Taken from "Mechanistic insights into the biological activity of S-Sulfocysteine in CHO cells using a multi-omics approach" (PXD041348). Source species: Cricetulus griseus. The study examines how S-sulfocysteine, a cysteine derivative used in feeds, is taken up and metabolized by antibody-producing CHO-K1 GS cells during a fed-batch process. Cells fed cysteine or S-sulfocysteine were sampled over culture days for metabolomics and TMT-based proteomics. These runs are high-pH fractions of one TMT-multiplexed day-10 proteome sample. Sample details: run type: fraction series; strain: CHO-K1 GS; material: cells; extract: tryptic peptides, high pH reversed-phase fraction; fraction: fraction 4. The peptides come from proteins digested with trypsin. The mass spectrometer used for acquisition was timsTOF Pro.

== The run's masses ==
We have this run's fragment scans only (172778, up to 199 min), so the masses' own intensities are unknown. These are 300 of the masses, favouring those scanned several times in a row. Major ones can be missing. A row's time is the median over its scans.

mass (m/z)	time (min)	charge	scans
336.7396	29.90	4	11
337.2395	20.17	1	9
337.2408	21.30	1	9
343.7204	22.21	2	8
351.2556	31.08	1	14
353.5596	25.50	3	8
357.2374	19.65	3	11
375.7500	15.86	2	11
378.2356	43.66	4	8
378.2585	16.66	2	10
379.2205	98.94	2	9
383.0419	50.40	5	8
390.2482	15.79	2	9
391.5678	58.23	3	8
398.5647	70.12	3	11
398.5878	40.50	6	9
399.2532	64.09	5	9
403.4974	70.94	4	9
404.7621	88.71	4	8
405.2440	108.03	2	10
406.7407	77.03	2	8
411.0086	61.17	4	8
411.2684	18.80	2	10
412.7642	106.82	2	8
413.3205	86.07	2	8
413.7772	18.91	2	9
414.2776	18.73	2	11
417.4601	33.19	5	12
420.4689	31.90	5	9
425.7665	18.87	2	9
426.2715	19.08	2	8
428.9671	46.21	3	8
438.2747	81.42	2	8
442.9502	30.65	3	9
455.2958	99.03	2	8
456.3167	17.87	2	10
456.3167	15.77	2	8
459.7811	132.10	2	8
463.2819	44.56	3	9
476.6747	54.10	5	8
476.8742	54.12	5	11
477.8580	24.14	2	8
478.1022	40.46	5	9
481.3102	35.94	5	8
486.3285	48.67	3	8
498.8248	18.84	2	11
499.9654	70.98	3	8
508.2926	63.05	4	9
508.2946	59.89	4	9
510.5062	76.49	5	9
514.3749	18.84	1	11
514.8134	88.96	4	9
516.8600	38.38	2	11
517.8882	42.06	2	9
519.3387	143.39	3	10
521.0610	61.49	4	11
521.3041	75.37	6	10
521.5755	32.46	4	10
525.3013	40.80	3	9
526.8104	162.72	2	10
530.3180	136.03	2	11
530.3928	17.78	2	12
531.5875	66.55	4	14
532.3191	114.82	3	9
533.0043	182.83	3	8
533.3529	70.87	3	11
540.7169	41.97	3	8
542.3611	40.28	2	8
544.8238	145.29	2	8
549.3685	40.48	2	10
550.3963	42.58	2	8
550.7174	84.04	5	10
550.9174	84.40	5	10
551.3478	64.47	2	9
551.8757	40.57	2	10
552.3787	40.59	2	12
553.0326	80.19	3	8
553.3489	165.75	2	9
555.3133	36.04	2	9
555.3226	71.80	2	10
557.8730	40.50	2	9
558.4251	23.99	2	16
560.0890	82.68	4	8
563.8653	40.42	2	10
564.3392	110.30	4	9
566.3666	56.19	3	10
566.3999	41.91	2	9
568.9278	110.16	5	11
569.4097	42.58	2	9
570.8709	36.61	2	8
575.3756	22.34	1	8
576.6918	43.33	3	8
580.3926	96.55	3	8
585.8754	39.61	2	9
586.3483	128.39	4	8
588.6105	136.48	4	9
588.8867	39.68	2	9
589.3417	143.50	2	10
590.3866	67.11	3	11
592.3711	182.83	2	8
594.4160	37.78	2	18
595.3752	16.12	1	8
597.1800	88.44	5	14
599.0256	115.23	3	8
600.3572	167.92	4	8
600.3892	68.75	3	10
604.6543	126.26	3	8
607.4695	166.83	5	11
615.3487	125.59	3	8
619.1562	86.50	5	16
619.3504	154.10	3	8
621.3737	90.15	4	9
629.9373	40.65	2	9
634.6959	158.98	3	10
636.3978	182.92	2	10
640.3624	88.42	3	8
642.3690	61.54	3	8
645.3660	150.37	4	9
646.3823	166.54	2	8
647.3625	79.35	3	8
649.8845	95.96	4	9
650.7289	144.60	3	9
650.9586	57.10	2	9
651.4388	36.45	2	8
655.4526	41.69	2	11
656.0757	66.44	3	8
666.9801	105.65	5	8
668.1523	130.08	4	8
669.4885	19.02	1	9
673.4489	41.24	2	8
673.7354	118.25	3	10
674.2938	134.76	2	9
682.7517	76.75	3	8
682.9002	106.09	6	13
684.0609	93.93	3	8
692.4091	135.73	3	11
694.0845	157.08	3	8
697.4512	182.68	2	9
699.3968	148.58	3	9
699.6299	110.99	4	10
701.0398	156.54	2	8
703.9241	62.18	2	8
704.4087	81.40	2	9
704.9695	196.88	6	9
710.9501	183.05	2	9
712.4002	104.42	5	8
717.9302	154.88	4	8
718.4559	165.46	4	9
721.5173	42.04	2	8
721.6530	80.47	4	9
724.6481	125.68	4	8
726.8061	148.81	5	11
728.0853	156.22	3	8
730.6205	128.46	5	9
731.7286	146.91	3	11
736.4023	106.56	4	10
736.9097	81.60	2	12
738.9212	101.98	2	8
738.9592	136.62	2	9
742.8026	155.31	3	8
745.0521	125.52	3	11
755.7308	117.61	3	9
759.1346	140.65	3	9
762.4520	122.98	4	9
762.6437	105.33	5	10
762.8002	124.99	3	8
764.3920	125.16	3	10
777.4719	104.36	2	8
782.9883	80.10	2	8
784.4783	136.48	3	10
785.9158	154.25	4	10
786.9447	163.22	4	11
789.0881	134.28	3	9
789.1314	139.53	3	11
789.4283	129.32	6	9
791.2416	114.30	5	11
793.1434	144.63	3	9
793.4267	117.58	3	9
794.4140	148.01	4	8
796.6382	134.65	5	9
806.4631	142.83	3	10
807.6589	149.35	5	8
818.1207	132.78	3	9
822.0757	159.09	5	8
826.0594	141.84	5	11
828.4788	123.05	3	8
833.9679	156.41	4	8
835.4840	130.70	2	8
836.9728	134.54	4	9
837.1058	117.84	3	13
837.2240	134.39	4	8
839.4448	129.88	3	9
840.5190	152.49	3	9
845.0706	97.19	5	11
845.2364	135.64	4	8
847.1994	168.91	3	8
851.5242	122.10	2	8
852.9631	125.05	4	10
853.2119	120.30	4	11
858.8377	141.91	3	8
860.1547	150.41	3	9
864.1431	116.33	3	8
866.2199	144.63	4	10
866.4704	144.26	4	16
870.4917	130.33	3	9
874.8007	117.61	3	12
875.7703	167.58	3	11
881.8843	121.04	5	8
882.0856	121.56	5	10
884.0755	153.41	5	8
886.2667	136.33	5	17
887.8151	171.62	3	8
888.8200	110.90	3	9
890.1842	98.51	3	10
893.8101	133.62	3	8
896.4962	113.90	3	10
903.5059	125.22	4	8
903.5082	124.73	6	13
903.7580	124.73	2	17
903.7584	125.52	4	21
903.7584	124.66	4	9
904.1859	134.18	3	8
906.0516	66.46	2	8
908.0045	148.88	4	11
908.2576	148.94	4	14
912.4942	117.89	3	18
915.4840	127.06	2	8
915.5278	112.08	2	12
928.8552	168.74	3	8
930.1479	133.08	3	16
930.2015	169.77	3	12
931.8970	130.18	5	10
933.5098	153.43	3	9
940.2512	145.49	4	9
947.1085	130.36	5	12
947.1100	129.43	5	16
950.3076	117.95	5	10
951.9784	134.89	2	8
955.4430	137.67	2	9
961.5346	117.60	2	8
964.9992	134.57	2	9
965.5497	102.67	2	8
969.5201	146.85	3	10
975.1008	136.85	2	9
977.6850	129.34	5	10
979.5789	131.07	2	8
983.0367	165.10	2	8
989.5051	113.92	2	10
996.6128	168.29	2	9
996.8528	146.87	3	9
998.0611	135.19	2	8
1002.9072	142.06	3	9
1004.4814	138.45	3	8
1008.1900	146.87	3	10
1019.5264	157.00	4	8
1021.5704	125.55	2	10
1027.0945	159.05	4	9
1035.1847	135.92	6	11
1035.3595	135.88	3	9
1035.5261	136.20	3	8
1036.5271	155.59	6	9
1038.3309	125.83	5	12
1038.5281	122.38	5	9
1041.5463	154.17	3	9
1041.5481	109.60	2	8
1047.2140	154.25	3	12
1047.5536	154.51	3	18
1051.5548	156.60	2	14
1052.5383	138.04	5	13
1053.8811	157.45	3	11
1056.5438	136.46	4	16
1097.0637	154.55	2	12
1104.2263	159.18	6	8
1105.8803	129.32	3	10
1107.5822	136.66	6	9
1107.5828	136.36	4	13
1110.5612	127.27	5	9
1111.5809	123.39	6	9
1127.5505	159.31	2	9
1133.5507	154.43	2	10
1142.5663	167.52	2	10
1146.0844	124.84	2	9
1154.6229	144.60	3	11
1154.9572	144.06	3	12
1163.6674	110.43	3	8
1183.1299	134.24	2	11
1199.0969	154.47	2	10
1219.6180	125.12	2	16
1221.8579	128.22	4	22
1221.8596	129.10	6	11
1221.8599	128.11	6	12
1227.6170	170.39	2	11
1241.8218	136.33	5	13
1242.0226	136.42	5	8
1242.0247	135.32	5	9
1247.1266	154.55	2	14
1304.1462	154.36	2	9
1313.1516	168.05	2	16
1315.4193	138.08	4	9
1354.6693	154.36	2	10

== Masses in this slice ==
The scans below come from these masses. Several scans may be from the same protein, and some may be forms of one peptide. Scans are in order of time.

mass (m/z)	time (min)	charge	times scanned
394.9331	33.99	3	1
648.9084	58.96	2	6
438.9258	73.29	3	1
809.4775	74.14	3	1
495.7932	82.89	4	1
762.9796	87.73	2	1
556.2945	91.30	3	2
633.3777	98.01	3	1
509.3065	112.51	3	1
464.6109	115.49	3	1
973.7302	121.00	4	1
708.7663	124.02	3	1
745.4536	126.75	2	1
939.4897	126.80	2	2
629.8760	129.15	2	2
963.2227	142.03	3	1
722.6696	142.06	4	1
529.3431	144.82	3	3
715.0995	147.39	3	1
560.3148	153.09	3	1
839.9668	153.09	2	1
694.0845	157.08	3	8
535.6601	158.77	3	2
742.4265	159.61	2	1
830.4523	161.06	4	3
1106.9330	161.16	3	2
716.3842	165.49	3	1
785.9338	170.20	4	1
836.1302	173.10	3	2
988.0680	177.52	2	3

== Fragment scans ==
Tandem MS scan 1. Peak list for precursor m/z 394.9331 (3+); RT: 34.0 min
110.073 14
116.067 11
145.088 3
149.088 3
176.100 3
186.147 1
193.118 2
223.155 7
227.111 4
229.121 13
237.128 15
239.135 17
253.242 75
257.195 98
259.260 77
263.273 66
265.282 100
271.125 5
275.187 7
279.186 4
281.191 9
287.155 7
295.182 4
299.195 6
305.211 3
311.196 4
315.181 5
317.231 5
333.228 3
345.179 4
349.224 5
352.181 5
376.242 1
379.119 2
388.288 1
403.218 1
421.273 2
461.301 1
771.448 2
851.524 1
Fragment annotation: -
Proposed sequence: unassigned

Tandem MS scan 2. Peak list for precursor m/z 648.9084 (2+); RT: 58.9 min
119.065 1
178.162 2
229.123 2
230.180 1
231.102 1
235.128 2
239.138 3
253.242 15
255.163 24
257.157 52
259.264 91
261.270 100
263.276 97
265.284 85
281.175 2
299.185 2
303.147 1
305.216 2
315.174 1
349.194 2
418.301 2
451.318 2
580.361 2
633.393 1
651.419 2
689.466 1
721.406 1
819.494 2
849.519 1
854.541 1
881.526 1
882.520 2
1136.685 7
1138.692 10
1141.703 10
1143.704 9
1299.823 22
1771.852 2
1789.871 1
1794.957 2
Fragment annotation: -
Proposed sequence: unknown

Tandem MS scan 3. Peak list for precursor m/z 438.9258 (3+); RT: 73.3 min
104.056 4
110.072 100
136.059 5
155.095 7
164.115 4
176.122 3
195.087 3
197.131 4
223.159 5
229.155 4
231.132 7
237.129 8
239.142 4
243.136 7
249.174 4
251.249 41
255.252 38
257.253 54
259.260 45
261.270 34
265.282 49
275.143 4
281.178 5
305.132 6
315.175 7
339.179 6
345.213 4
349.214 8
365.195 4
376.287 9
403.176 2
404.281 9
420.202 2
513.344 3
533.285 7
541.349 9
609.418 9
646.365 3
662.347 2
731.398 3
Fragment annotation: 420.202 [y(3)] | 533.285 [y(4)] | 646.365 [y(5)] | 404.281 [b(1)] | 403.176 [y(3)-NH3] | 315.175 [y(5)-NH3^2+] | 376.287 [a(1)] | 513.344 [a(2)] | 110.072 [Imm-H]
Proposed sequence: (+304.21)-VHQILNMR (high, 99%)

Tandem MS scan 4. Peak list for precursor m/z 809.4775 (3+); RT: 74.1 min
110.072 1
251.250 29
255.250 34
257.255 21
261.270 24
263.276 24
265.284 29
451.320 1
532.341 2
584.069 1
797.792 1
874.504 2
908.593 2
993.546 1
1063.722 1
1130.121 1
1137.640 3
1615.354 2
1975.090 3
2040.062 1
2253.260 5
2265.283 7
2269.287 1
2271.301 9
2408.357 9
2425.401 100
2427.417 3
Fragment annotation: 451.320 [y(1)] | 532.341 [b(2)] | 1063.722 [b(4)]
Proposed sequence: (+304.21)-NLK(+304.21)VPSGQNAETQK(+304.21) (low, 60%)

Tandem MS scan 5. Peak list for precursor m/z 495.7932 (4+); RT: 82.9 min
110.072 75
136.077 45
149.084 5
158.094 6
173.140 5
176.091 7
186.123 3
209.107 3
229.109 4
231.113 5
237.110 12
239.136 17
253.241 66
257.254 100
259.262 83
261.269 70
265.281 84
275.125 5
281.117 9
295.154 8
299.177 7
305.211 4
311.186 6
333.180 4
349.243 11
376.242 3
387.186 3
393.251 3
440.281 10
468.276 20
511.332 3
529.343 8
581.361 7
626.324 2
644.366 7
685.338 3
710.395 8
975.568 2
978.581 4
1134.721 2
Fragment annotation: 529.343 [y(4)] | 644.366 [y(5)] | 468.276 [b(1)] | 581.361 [b(2)] | 710.395 [b(3)] | 158.094 [y(1)-NH3] | 511.332 [y(4)-H2O] | 440.281 [a(1)] | 110.072 [Imm-H] | 136.077 [Imm-Y] | 305.211 [tag ion]
Proposed sequence: (+304.21)-YLEHGK(+304.21)DQLLR (high, 99%)

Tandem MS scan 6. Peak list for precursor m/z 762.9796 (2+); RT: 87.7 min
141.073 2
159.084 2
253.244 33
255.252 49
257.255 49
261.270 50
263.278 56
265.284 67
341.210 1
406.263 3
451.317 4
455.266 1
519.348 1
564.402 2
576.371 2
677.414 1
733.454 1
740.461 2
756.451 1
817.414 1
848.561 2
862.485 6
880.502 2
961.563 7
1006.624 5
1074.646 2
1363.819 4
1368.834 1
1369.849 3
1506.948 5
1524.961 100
Fragment annotation: 451.317 [y(1)] | 564.402 [y(2)] | 848.561 [y(5)] | 1006.624 [y(7)] | 406.263 [b(1)] | 519.348 [b(2)] | 576.371 [b(3)] | 677.414 [b(4)] | 862.485 [b(6)] | 961.563 [b(7)] | 1074.646 [b(8)] | 1524.961 [p]
Proposed sequence: (+304.21)-TLGTGQVIK(+304.21) (fairly high, 90%)

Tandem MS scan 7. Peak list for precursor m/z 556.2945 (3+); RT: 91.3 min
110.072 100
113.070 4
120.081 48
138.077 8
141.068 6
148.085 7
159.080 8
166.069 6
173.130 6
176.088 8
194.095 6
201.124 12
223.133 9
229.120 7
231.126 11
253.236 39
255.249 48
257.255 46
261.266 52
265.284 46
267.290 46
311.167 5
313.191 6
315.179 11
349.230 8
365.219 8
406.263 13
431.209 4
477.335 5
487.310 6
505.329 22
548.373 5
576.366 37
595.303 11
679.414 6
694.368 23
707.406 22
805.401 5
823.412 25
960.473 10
Fragment annotation: 595.303 [y(4)] | 694.368 [y(5)] | 823.412 [y(6)] | 960.473 [y(7)] | 406.263 [b(1)] | 505.329 [b(2)] | 576.366 [b(3)] | 707.406 [b(4)] | 431.209 [y(3)-NH3] | 805.401 [y(6)-H2O] | 477.335 [a(2)] | 548.373 [a(3)] | 679.414 [a(4)] | 201.124 [internal EV-CO] | 229.120 [internal EV] | 110.072 [Imm-H] | 120.081 [Imm-F]
Proposed sequence: (+304.21)-TVAMHEVFLC(+57.02)R (high, 99%)

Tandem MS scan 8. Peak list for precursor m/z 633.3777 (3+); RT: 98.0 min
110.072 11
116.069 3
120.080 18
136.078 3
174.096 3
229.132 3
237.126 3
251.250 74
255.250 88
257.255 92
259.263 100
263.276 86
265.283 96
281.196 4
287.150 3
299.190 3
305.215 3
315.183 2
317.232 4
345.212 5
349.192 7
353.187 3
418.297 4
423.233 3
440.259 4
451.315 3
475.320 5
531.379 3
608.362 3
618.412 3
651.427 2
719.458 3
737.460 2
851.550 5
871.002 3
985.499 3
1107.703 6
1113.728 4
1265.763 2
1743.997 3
Fragment annotation: 440.259 [y(4)] | 608.362 [b(3)] | 229.132 [y(2)-NH3] | 423.233 [y(4)-NH3] | 120.080 [Imm-F] | 305.215 [tag ion]
Proposed sequence: (+304.21)-GFVEFAAK(+304.21)PPAR (low, 40%)

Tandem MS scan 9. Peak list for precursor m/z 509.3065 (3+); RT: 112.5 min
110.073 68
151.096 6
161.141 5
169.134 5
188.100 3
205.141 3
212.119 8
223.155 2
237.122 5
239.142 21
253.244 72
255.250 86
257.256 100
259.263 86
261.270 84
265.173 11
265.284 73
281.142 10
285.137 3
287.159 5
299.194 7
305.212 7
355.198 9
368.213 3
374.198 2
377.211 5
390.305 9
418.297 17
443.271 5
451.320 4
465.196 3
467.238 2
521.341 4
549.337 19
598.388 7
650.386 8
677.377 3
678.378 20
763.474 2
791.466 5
Fragment annotation: 451.320 [y(1)] | 598.388 [y(2)] | 418.297 [b(1)] | 549.337 [b(2)] | 678.378 [b(3)] | 791.466 [b(4)] | 390.305 [a(1)] | 521.341 [a(2)] | 650.386 [a(3)] | 763.474 [a(4)] | 110.073 [Imm-H] | 305.212 [tag ion]
Proposed sequence: (+304.21)-LMELHFK(+304.21) (medium, 80%)

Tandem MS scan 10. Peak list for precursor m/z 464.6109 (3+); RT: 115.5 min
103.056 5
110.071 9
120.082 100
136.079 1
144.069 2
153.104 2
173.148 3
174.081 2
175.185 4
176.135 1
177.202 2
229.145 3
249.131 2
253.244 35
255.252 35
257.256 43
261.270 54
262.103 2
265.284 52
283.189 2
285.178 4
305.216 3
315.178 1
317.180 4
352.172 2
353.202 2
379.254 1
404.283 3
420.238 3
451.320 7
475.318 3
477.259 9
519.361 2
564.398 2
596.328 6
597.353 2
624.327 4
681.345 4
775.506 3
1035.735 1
Fragment annotation: 451.320 [y(1)] | 564.398 [y(2)] | 420.238 [b(1)] | 477.259 [b(2)] | 624.327 [b(3)] | 681.345 [b(4)] | 596.328 [a(3)] | 120.082 [Imm-F]
Proposed sequence: (+304.21)-DGFGFIK(+304.21) (high, 99%)

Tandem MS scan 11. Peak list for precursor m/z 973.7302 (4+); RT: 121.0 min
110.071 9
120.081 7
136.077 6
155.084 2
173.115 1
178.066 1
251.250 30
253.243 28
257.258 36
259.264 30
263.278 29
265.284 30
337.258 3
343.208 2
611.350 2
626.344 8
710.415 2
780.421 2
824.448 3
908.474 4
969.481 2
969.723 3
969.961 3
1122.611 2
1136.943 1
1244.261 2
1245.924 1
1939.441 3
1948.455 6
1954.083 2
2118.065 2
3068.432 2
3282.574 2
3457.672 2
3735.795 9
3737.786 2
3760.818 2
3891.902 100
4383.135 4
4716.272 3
Fragment annotation: 611.350 [y(2)] | 710.415 [y(3)] | 824.448 [y(4)] | 780.421 [b(4)] | 3068.432 [b(22)] | 1122.611 [y(16)-H2O^2+] | 969.481 [p-NH3^4+] | 3891.902 [p] | 110.071 [Imm-H] | 120.081 [Imm-F]
Proposed sequence: (+304.21)-EAFQC(+57.02)IC(+57.02)C(+57.02)QELVFRPVTTVC(+57.02)QHNVC(+57.02)K(+304.21) (low, 60%)

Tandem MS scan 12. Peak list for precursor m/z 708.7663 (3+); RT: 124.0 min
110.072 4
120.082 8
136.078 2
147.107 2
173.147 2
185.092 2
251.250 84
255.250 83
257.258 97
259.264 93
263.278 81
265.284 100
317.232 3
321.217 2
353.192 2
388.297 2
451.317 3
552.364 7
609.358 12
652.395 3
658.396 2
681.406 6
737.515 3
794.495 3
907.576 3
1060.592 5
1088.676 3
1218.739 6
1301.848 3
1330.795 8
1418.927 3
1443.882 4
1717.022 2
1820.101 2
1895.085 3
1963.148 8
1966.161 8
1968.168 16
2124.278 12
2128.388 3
Fragment annotation: 451.317 [y(1)] | 552.364 [y(2)] | 681.406 [y(3)] | 794.495 [y(4)] | 907.576 [y(5)] | 737.515 [b(1)] | 1088.676 [b(4)] | 609.358 [b(5)^2+] | 1330.795 [b(6)] | 1443.882 [b(7)] | 2124.278 [p] | 120.082 [Imm-F]
Proposed sequence: (+304.21)-K(+304.21)FGFEIIETK(+304.21) (fairly high, 90%)

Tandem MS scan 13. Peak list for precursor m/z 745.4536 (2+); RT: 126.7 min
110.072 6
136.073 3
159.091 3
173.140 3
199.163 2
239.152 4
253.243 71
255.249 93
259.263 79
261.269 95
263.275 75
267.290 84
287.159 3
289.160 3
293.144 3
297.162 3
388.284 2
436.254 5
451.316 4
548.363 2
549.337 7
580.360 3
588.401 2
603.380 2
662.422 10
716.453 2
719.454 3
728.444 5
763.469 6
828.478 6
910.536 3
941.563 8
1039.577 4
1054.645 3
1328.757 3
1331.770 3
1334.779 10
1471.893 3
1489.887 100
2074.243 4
Fragment annotation: 451.316 [y(1)] | 580.360 [y(2)] | 828.478 [y(4)] | 941.563 [y(5)] | 1054.645 [y(6)] | 436.254 [b(1)] | 549.337 [b(2)] | 662.422 [b(3)] | 763.469 [b(4)] | 910.536 [b(5)] | 1039.577 [b(6)] | 1489.887 [p]
Proposed sequence: (+304.21)-MILTFEK(+304.21) (fairly high, 90%)

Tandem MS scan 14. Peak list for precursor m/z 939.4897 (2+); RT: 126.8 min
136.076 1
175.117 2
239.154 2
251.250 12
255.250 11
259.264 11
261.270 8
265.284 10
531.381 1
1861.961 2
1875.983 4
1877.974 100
Fragment annotation: 175.117 [y(1)] | 531.381 [b(2)] | 1877.974 [p] | 136.076 [Imm-Y]
Proposed sequence: (+304.21)-LLTSYGFIQC(+57.02)SER (low, 60%)

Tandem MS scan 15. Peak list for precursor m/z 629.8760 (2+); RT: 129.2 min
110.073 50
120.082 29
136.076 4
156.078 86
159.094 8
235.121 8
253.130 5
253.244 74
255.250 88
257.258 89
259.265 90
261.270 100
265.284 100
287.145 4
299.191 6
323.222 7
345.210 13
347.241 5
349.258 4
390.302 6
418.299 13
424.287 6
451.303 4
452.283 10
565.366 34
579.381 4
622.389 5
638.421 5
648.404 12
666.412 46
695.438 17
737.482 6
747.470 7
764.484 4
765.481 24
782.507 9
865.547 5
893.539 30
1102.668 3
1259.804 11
Fragment annotation: -
Proposed sequence: unknown

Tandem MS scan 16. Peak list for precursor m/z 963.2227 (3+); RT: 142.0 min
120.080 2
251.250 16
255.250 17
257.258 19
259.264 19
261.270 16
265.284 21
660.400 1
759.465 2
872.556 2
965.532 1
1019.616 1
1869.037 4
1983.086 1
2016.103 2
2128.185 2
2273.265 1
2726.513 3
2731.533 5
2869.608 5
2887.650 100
Fragment annotation: 1869.037 [y(10)] | 2016.103 [y(11)] | 660.400 [b(3)] | 759.465 [b(4)] | 872.556 [b(5)] | 1019.616 [b(6)] | 2887.650 [p] | 120.080 [Imm-F]
Proposed sequence: (+304.21)-LNQVIFPVSYNDK(+304.21)FYK(+304.21) (fairly high, 90%)

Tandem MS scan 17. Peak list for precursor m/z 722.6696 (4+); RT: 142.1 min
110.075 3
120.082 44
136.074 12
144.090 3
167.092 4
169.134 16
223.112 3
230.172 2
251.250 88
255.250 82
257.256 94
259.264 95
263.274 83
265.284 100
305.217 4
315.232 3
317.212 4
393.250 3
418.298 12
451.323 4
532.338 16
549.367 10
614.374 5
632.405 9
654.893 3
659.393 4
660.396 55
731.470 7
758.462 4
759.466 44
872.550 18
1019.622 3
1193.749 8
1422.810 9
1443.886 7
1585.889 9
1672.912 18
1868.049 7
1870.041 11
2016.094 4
The same neutral mass as scan 16, at another charge and at about the same time. The peaks in common include scan 16's b(3), b(4), b(5), b(6) and y(11).
Fragment annotation: 451.323 [y(1)] | 614.374 [y(2)] | 1193.749 [y(4)] | 654.893 [y(5)^2+] | 1422.810 [y(6)] | 1585.889 [y(7)] | 1672.912 [y(8)] | 2016.094 [y(11)] | 418.298 [b(1)] | 532.338 [b(2)] | 660.396 [b(3)] | 759.466 [b(4)] | 872.550 [b(5)] | 1019.622 [b(6)] | 632.405 [a(3)] | 731.470 [a(4)] | 120.082 [Imm-F] | 136.074 [Imm-Y]
Proposed sequence: (+304.21)-LNQVIFPVSYNDK(+304.21)FYK(+304.21) (high, 99%)

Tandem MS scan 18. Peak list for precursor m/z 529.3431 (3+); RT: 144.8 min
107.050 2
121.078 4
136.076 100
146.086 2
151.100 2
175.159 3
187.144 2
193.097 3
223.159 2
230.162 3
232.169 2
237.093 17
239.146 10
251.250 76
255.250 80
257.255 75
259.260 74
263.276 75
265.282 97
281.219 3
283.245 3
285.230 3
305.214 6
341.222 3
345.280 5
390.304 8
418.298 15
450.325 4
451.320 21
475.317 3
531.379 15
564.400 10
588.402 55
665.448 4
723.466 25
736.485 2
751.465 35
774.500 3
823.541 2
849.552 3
Fragment annotation: 451.320 [y(1)] | 564.400 [y(2)] | 665.448 [y(3)] | 736.485 [y(4)] | 418.298 [b(1)] | 531.379 [b(2)] | 588.402 [b(3)] | 751.465 [b(4)] | 390.304 [a(1)] | 723.466 [a(4)] | 136.076 [Imm-Y] | 305.214 [tag ion]
Proposed sequence: (+304.21)-LLGYVATLK(+304.21) (high, 99%)

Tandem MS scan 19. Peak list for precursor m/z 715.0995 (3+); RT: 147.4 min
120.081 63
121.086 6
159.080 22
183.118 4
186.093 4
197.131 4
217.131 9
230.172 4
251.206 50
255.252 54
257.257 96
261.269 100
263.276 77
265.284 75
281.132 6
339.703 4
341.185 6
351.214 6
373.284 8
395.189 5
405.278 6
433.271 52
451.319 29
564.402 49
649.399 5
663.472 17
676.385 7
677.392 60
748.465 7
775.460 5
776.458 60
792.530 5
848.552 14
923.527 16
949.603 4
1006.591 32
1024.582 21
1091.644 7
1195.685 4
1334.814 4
Compared with scan 6, this peptide measures about 618.33 Da heavier. The peaks in common include that scan's y(1), y(2) and y(5). Moved by the same mass: that scan's b(1) to 1024.582 (b(6) here).
Fragment annotation: 451.319 [y(1)] | 564.402 [y(2)] | 663.472 [y(3)] | 848.552 [y(5)] | 949.603 [y(6)] | 433.271 [b(1)] | 677.392 [b(3)] | 776.458 [b(4)] | 923.527 [b(5)] | 1024.582 [b(6)] | 405.278 [a(1)] | 649.399 [a(3)] | 748.465 [a(4)] | 120.081 [Imm-F] | 121.086 [Imm-F iso1]
Proposed sequence: (+304.21)-QPFVFTLGTGQVIK(+304.21) (high, 99%)

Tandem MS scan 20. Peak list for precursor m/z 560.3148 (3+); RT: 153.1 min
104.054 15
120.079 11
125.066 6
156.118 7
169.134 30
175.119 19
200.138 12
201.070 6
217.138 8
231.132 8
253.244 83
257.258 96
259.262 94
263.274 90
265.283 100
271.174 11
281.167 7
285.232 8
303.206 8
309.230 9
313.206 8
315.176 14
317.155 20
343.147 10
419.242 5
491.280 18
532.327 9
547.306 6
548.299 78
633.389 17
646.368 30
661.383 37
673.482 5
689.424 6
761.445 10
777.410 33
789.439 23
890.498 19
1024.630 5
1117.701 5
Fragment annotation: 175.119 [y(1)] | 419.242 [y(3)] | 532.327 [y(4)] | 646.368 [y(5)] | 777.410 [y(6)] | 890.498 [y(7)] | 491.280 [b(2)] | 548.299 [b(3)] | 661.383 [b(4)] | 789.439 [b(5)] | 271.174 [y(2)-NH3] | 315.176 [y(5)-NH3^2+] | 633.389 [a(4)] | 761.445 [a(5)] | 104.054 [Imm-M]
Proposed sequence: (+304.21)-GEGLQLMNLMLR (high, 99%)

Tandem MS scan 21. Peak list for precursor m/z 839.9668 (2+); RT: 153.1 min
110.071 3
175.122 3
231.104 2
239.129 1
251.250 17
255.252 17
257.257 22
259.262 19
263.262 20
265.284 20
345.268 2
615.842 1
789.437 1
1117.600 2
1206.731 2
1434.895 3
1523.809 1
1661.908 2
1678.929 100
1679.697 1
Fragment annotation: 175.122 [y(1)] | 789.437 [b(5)] | 1678.929 [p]
Proposed sequence: (+304.21)-GEGLQLMNLMLR (low, 60%)

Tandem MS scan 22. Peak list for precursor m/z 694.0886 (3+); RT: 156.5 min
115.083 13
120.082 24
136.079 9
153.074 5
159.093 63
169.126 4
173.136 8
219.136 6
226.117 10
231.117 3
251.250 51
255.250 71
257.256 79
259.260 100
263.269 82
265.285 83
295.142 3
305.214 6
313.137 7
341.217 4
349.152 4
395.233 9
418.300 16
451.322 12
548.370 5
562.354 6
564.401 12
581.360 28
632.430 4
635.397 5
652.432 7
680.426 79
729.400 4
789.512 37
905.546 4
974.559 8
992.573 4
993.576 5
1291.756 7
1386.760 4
Fragment annotation: 451.322 [y(1)] | 564.401 [y(2)] | 789.512 [y(4)] | 418.300 [b(1)] | 581.360 [b(2)] | 680.426 [b(3)] | 905.546 [b(5)] | 992.573 [b(6)] | 1291.756 [b(8)] | 974.559 [b(6)-H2O] | 652.432 [a(3)] | 159.093 [Imm-W] | 305.214 [tag ion] | 993.576 [b(6) iso1]
Proposed sequence: (+304.21)-LYVPQSLWPQIK(+304.21) (high, 99%)

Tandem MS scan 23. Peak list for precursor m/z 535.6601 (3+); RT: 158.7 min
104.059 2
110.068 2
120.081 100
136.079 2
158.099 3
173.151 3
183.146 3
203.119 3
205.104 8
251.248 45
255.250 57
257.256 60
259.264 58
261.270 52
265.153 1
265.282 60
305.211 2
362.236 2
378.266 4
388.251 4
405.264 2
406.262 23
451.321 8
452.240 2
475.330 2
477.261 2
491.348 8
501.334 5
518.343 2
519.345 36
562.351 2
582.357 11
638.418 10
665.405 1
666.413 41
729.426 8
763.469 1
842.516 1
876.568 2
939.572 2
Fragment annotation: 451.321 [y(1)] | 582.357 [y(2)] | 729.426 [y(3)] | 842.516 [y(4)] | 939.572 [y(5)] | 406.262 [b(1)] | 519.345 [b(2)] | 666.413 [b(3)] | 763.469 [b(4)] | 876.568 [b(5)] | 501.334 [b(2)-H2O] | 378.266 [a(1)] | 491.348 [a(2)] | 638.418 [a(3)] | 120.081 [Imm-F]
Proposed sequence: (+304.21)-TIFPLFMK(+304.21) (high, 99%)

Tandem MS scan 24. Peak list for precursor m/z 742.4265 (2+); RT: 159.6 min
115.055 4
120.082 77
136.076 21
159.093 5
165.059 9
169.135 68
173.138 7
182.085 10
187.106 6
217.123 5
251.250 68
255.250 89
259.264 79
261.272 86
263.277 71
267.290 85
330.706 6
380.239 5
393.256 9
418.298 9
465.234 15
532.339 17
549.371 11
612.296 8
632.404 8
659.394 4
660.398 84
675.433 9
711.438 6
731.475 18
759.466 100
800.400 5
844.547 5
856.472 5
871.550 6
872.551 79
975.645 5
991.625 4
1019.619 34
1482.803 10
Compared with scan 16, this peptide measures about 1403.81 Da lighter. The peaks in common include scan 16's b(3), b(4), b(5) and b(6). Moved by the same mass: scan 16's y(10) to 465.234 (y(4) here), y(11) to 612.296 (y(5) here).
Fragment annotation: 465.234 [y(4)] | 612.296 [y(5)] | 418.298 [b(1)] | 532.339 [b(2)] | 660.398 [b(3)] | 759.466 [b(4)] | 872.551 [b(5)] | 1019.619 [b(6)] | 632.404 [a(3)] | 731.475 [a(4)] | 991.625 [a(6)] | 120.082 [Imm-F] | 136.076 [Imm-Y]
Proposed sequence: (+304.21)-LNQVIFPVSY (high, 99%)

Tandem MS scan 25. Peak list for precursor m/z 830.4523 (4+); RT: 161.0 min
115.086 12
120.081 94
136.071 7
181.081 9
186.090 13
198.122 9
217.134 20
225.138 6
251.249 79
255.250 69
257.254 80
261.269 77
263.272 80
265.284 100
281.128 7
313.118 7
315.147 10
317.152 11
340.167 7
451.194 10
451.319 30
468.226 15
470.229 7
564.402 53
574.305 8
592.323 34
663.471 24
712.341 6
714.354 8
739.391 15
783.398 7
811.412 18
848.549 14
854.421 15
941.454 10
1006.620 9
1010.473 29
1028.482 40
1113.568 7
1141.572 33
Against scan 19, the neutral mass is about 1175.50 Da heavier. Recurring here: that scan's y(1), y(2), y(3) and y(5).
Fragment annotation: 451.319 [y(1)] | 564.402 [y(2)] | 663.471 [y(3)] | 848.549 [y(5)] | 1006.620 [y(7)] | 592.323 [b(3)] | 739.391 [b(4)] | 854.421 [b(5)] | 941.454 [b(6)] | 1028.482 [b(7)] | 1141.572 [b(8)] | 1010.473 [b(7)-H2O] | 1113.568 [a(8)] | 712.341 [internal PQNQPF] | 120.081 [Imm-F]
Proposed sequence: (+304.21)-GTEFDSSLPQNQPFVFTLGTGQVIK(+304.21) (fairly high, 90%)

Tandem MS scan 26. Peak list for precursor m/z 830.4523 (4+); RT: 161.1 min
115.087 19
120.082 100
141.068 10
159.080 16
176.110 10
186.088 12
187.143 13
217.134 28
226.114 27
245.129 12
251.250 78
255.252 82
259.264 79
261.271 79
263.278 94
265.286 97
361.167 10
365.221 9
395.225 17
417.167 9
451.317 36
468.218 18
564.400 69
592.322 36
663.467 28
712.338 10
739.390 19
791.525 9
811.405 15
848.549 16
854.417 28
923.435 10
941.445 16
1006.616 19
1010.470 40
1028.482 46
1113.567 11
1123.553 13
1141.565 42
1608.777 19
Same precursor as scan 25 and at about the same time. The peaks in common include that scan's b(6), b(7), b(8), y(1), y(2), y(3), y(5) and y(7).
Fragment annotation: 451.317 [y(1)] | 564.400 [y(2)] | 663.467 [y(3)] | 791.525 [y(4)] | 848.549 [y(5)] | 1006.616 [y(7)] | 592.322 [b(3)] | 739.390 [b(4)] | 854.417 [b(5)] | 941.445 [b(6)] | 1028.482 [b(7)] | 1141.565 [b(8)] | 1608.777 [b(12)] | 923.435 [b(6)-H2O] | 1010.470 [b(7)-H2O] | 1123.553 [b(8)-H2O] | 1113.567 [a(8)] | 186.088 [internal GQ] | 217.134 [internal PF-CO] | 245.129 [internal PF] | 468.218 [internal PQNQ] | 712.338 [internal PQNQPF] | 120.082 [Imm-F]
Proposed sequence: (+304.21)-GTEFDSSLPQNQPFVFTLGTGQVIK(+304.21) (high, 99%)

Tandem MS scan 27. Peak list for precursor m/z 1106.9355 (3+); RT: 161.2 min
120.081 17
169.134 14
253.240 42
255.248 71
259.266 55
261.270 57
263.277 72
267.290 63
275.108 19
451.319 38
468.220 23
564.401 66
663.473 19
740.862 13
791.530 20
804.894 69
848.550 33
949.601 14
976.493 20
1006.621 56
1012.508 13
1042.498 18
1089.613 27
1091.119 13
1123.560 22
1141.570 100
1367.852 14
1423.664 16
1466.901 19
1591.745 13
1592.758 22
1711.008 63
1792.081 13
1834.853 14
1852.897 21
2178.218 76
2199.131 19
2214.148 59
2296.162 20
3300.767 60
The same neutral mass as scan 25, in a different charge state and at about the same time. Recurring here: scan 25's b(8), y(1), y(2), y(3), y(5) and y(7).
Fragment annotation: 451.319 [y(1)] | 564.401 [y(2)] | 663.473 [y(3)] | 791.530 [y(4)] | 848.550 [y(5)] | 949.601 [y(6)] | 1006.621 [y(7)] | 1711.008 [y(13)] | 2178.218 [y(17)] | 1089.613 [y(17)^2+] | 1141.570 [b(8)] | 1852.897 [b(14)] | 1123.560 [b(8)-H2O] | 1591.745 [b(12)-NH3] | 468.220 [internal PQNQ] | 120.081 [Imm-F] | 1592.758 [b(12)-NH3 iso1]
Proposed sequence: (+304.21)-GTEFDSSLPQNQPFVFTLGTGQVIK(+304.21) (fairly high, 90%)

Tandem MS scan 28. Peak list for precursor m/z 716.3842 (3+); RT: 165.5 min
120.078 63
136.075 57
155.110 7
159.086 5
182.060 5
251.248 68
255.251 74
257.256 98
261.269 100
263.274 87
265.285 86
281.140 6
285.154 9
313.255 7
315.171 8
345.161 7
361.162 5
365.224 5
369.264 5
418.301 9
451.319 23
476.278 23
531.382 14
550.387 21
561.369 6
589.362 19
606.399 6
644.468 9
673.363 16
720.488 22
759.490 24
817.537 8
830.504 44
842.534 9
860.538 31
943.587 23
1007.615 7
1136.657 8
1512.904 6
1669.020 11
Fragment annotation: 476.278 [b(2)] | 589.362 [b(3)] | 830.504 [b(5)] | 943.587 [b(6)] | 561.369 [a(3)]
Proposed sequence: (+304.21)-GNLQLLQNC(+57.02)LAVLNGDT (fairly high, 90%)

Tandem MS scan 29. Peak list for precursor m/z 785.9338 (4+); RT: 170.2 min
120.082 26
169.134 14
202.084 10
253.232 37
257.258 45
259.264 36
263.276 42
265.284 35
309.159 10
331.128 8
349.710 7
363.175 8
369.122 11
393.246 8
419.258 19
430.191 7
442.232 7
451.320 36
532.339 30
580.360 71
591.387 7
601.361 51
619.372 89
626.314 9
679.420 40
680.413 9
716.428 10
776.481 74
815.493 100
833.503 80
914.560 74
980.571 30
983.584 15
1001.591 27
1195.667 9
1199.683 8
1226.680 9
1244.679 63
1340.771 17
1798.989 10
Fragment annotation: 451.320 [y(1)] | 580.360 [y(2)] | 776.481 [y(4)] | 833.503 [y(5)] | 980.571 [y(6)] | 1195.667 [y(8)] | 419.258 [b(1)] | 532.339 [b(2)] | 619.372 [b(3)] | 716.428 [b(4)] | 815.493 [b(5)] | 914.560 [b(6)] | 1001.591 [b(7)] | 1244.679 [b(9)] | 1798.989 [b(14)] | 601.361 [b(3)-H2O] | 983.584 [b(7)-H2O] | 1226.680 [b(9)-H2O] | 430.191 [internal VSNE] | 442.232 [internal LEQA] | 626.314 [internal PVVSNE] | 120.082 [Imm-F]
Proposed sequence: (+304.21)-NLSPVVSNELLEQAFSQFGPVEK(+304.21) (high, 99%)

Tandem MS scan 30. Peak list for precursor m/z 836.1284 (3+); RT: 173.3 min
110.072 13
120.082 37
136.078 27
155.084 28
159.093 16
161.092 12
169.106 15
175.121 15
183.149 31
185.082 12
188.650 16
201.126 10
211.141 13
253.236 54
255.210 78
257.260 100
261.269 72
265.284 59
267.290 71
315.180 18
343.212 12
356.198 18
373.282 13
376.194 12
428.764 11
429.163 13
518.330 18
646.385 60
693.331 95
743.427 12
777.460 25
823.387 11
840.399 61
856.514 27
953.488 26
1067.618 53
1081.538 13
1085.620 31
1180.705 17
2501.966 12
Fragment annotation: 175.121 [y(1)] | 376.194 [y(4)] | 693.331 [y(7)] | 840.399 [y(8)] | 953.488 [y(9)] | 1081.538 [y(10)] | 518.330 [b(2)] | 646.385 [b(3)] | 743.427 [b(4)] | 856.514 [b(5)] | 1085.620 [b(7)] | 823.387 [y(8)-NH3] | 1067.618 [b(7)-H2O] | 1180.705 [b(8)-H2O] | 120.082 [Imm-F] | 136.078 [Imm-Y]
Proposed sequence: (+304.21)-VNQPLQTILNQLFPGYGSGR (high, 99%)

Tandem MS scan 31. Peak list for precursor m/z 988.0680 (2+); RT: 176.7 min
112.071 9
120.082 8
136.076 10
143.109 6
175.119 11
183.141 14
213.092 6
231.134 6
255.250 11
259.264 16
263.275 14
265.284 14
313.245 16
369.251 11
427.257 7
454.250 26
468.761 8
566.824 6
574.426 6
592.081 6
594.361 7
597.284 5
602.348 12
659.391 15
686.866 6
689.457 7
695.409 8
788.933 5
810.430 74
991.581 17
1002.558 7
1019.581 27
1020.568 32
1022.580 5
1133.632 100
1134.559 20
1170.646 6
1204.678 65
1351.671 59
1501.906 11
Fragment annotation: -
Proposed sequence: unknown

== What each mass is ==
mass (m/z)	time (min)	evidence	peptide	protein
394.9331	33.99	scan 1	not assigned	-
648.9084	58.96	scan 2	not assigned	-
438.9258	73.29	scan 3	(+304.21)-VHQILNMR	Ctnnbl1
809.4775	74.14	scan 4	(+304.21)-NLK(+304.21)VPSGQNAETQK(+304.21) (uncertain)	Naa50, if the peptide is right
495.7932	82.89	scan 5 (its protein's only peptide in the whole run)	(+304.21)-YLEHGK(+304.21)DQLLR	LOW QUALITY PROTEIN: H-2 class I histocompatibility antigen, Q10 alpha chain-like isoform X2 (A0A9J7J6T8) (rests on one peptide)
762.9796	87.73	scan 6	(+304.21)-TLGTGQVIK(+304.21)	Fkbp2
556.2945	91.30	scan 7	(+304.21)-TVAMHEVFLC(+57.02)R	Snx6
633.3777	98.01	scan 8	(+304.21)-GFVEFAAK(+304.21)PPAR (only a guess)	Pspc1, if the peptide is right
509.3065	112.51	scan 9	(+304.21)-LMELHFK(+304.21) (uncertain)	Ctnnbl1, if the peptide is right
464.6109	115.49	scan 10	(+304.21)-DGFGFIK(+304.21)	Cold shock domain-containing protein E1 (A0A061IHC9)
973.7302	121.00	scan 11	(+304.21)-EAFQC(+57.02)IC(+57.02)C(+57.02)QELVFRPVTTVC(+57.02)QHNVC(+57.02)K(+304.21) (uncertain)	E3 ubiquitin-protein ligase UHRF (A0A061I1Z0), if the peptide is right
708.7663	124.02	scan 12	(+304.21)-K(+304.21)FGFEIIETK(+304.21)	Naa50
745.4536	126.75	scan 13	(+304.21)-MILTFEK(+304.21)	Ctnnbl1
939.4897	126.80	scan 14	(+304.21)-LLTSYGFIQC(+57.02)SER (uncertain)	Cold shock domain-containing protein E1 (A0A061IHC9), if the peptide is right
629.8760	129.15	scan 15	not assigned	-
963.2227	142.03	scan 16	(+304.21)-LNQVIFPVSYNDK(+304.21)FYK(+304.21)	Naa50
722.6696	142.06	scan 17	(+304.21)-LNQVIFPVSYNDK(+304.21)FYK(+304.21)	Naa50
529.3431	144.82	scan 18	(+304.21)-LLGYVATLK(+304.21)	Cold shock domain-containing protein E1 (A0A061IHC9)
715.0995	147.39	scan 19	(+304.21)-QPFVFTLGTGQVIK(+304.21)	Fkbp2
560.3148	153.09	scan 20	(+304.21)-GEGLQLMNLMLR	Ctnnbl1
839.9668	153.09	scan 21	(+304.21)-GEGLQLMNLMLR (uncertain)	Ctnnbl1, if the peptide is right
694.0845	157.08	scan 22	(+304.21)-LYVPQSLWPQIK(+304.21)	Multifunctional fusion protein (A0A8C2MZM0)
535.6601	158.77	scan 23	(+304.21)-TIFPLFMK(+304.21)	Ctnnbl1
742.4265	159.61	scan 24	(+304.21)-LNQVIFPVSY	Naa50
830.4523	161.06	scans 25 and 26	(+304.21)-GTEFDSSLPQNQPFVFTLGTGQVIK(+304.21)	Fkbp2
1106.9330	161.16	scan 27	(+304.21)-GTEFDSSLPQNQPFVFTLGTGQVIK(+304.21)	Fkbp2
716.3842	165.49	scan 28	(+304.21)-GNLQLLQNC(+57.02)LAVLNGDT	Snx6
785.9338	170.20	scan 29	(+304.21)-NLSPVVSNELLEQAFSQFGPVEK(+304.21)	Pspc1
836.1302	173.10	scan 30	(+304.21)-VNQPLQTILNQLFPGYGSGR	E3 ubiquitin-protein ligase UHRF (A0A061I1Z0)
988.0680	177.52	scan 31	not assigned	-

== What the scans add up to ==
- Scans 3, 13, 20 and 23: 4 peptides of Beta-catenin-like protein 1 (Ctnnbl1, G3GXY1). These scans cover residues 85-91, 333-344, 381-388 and 515-522 of its 563 residues. Scans 9 and 21 may belong here too.
- Scans 6, 19, 25, 26 and 27: 3 peptides of peptidylprolyl isomerase (Fkbp2, A0A9J7GU62). These scans cover residues 251-275 of its 330 residues.
- Scans 7 and 28: 2 peptides of Sorting nexin (Snx6, A0A9J7G769). These scans cover residues 141-151 and 391-407 of its 407 residues.
- Scans 10 and 18: 2 peptides of Cold shock domain-containing protein E1 (H671_1g3182, A0A061IHC9). These scans cover residues 485-491 and 654-662 of its 933 residues. Scan 14 may belong here too.
- Scans 12, 16, 17 and 24: 3 peptides of N-alpha-acetyltransferase 50 (Naa50, A0A8C2N2A1). These scans cover residues 22-37 and 126-135 of its 169 residues. Scan 4 may belong here too.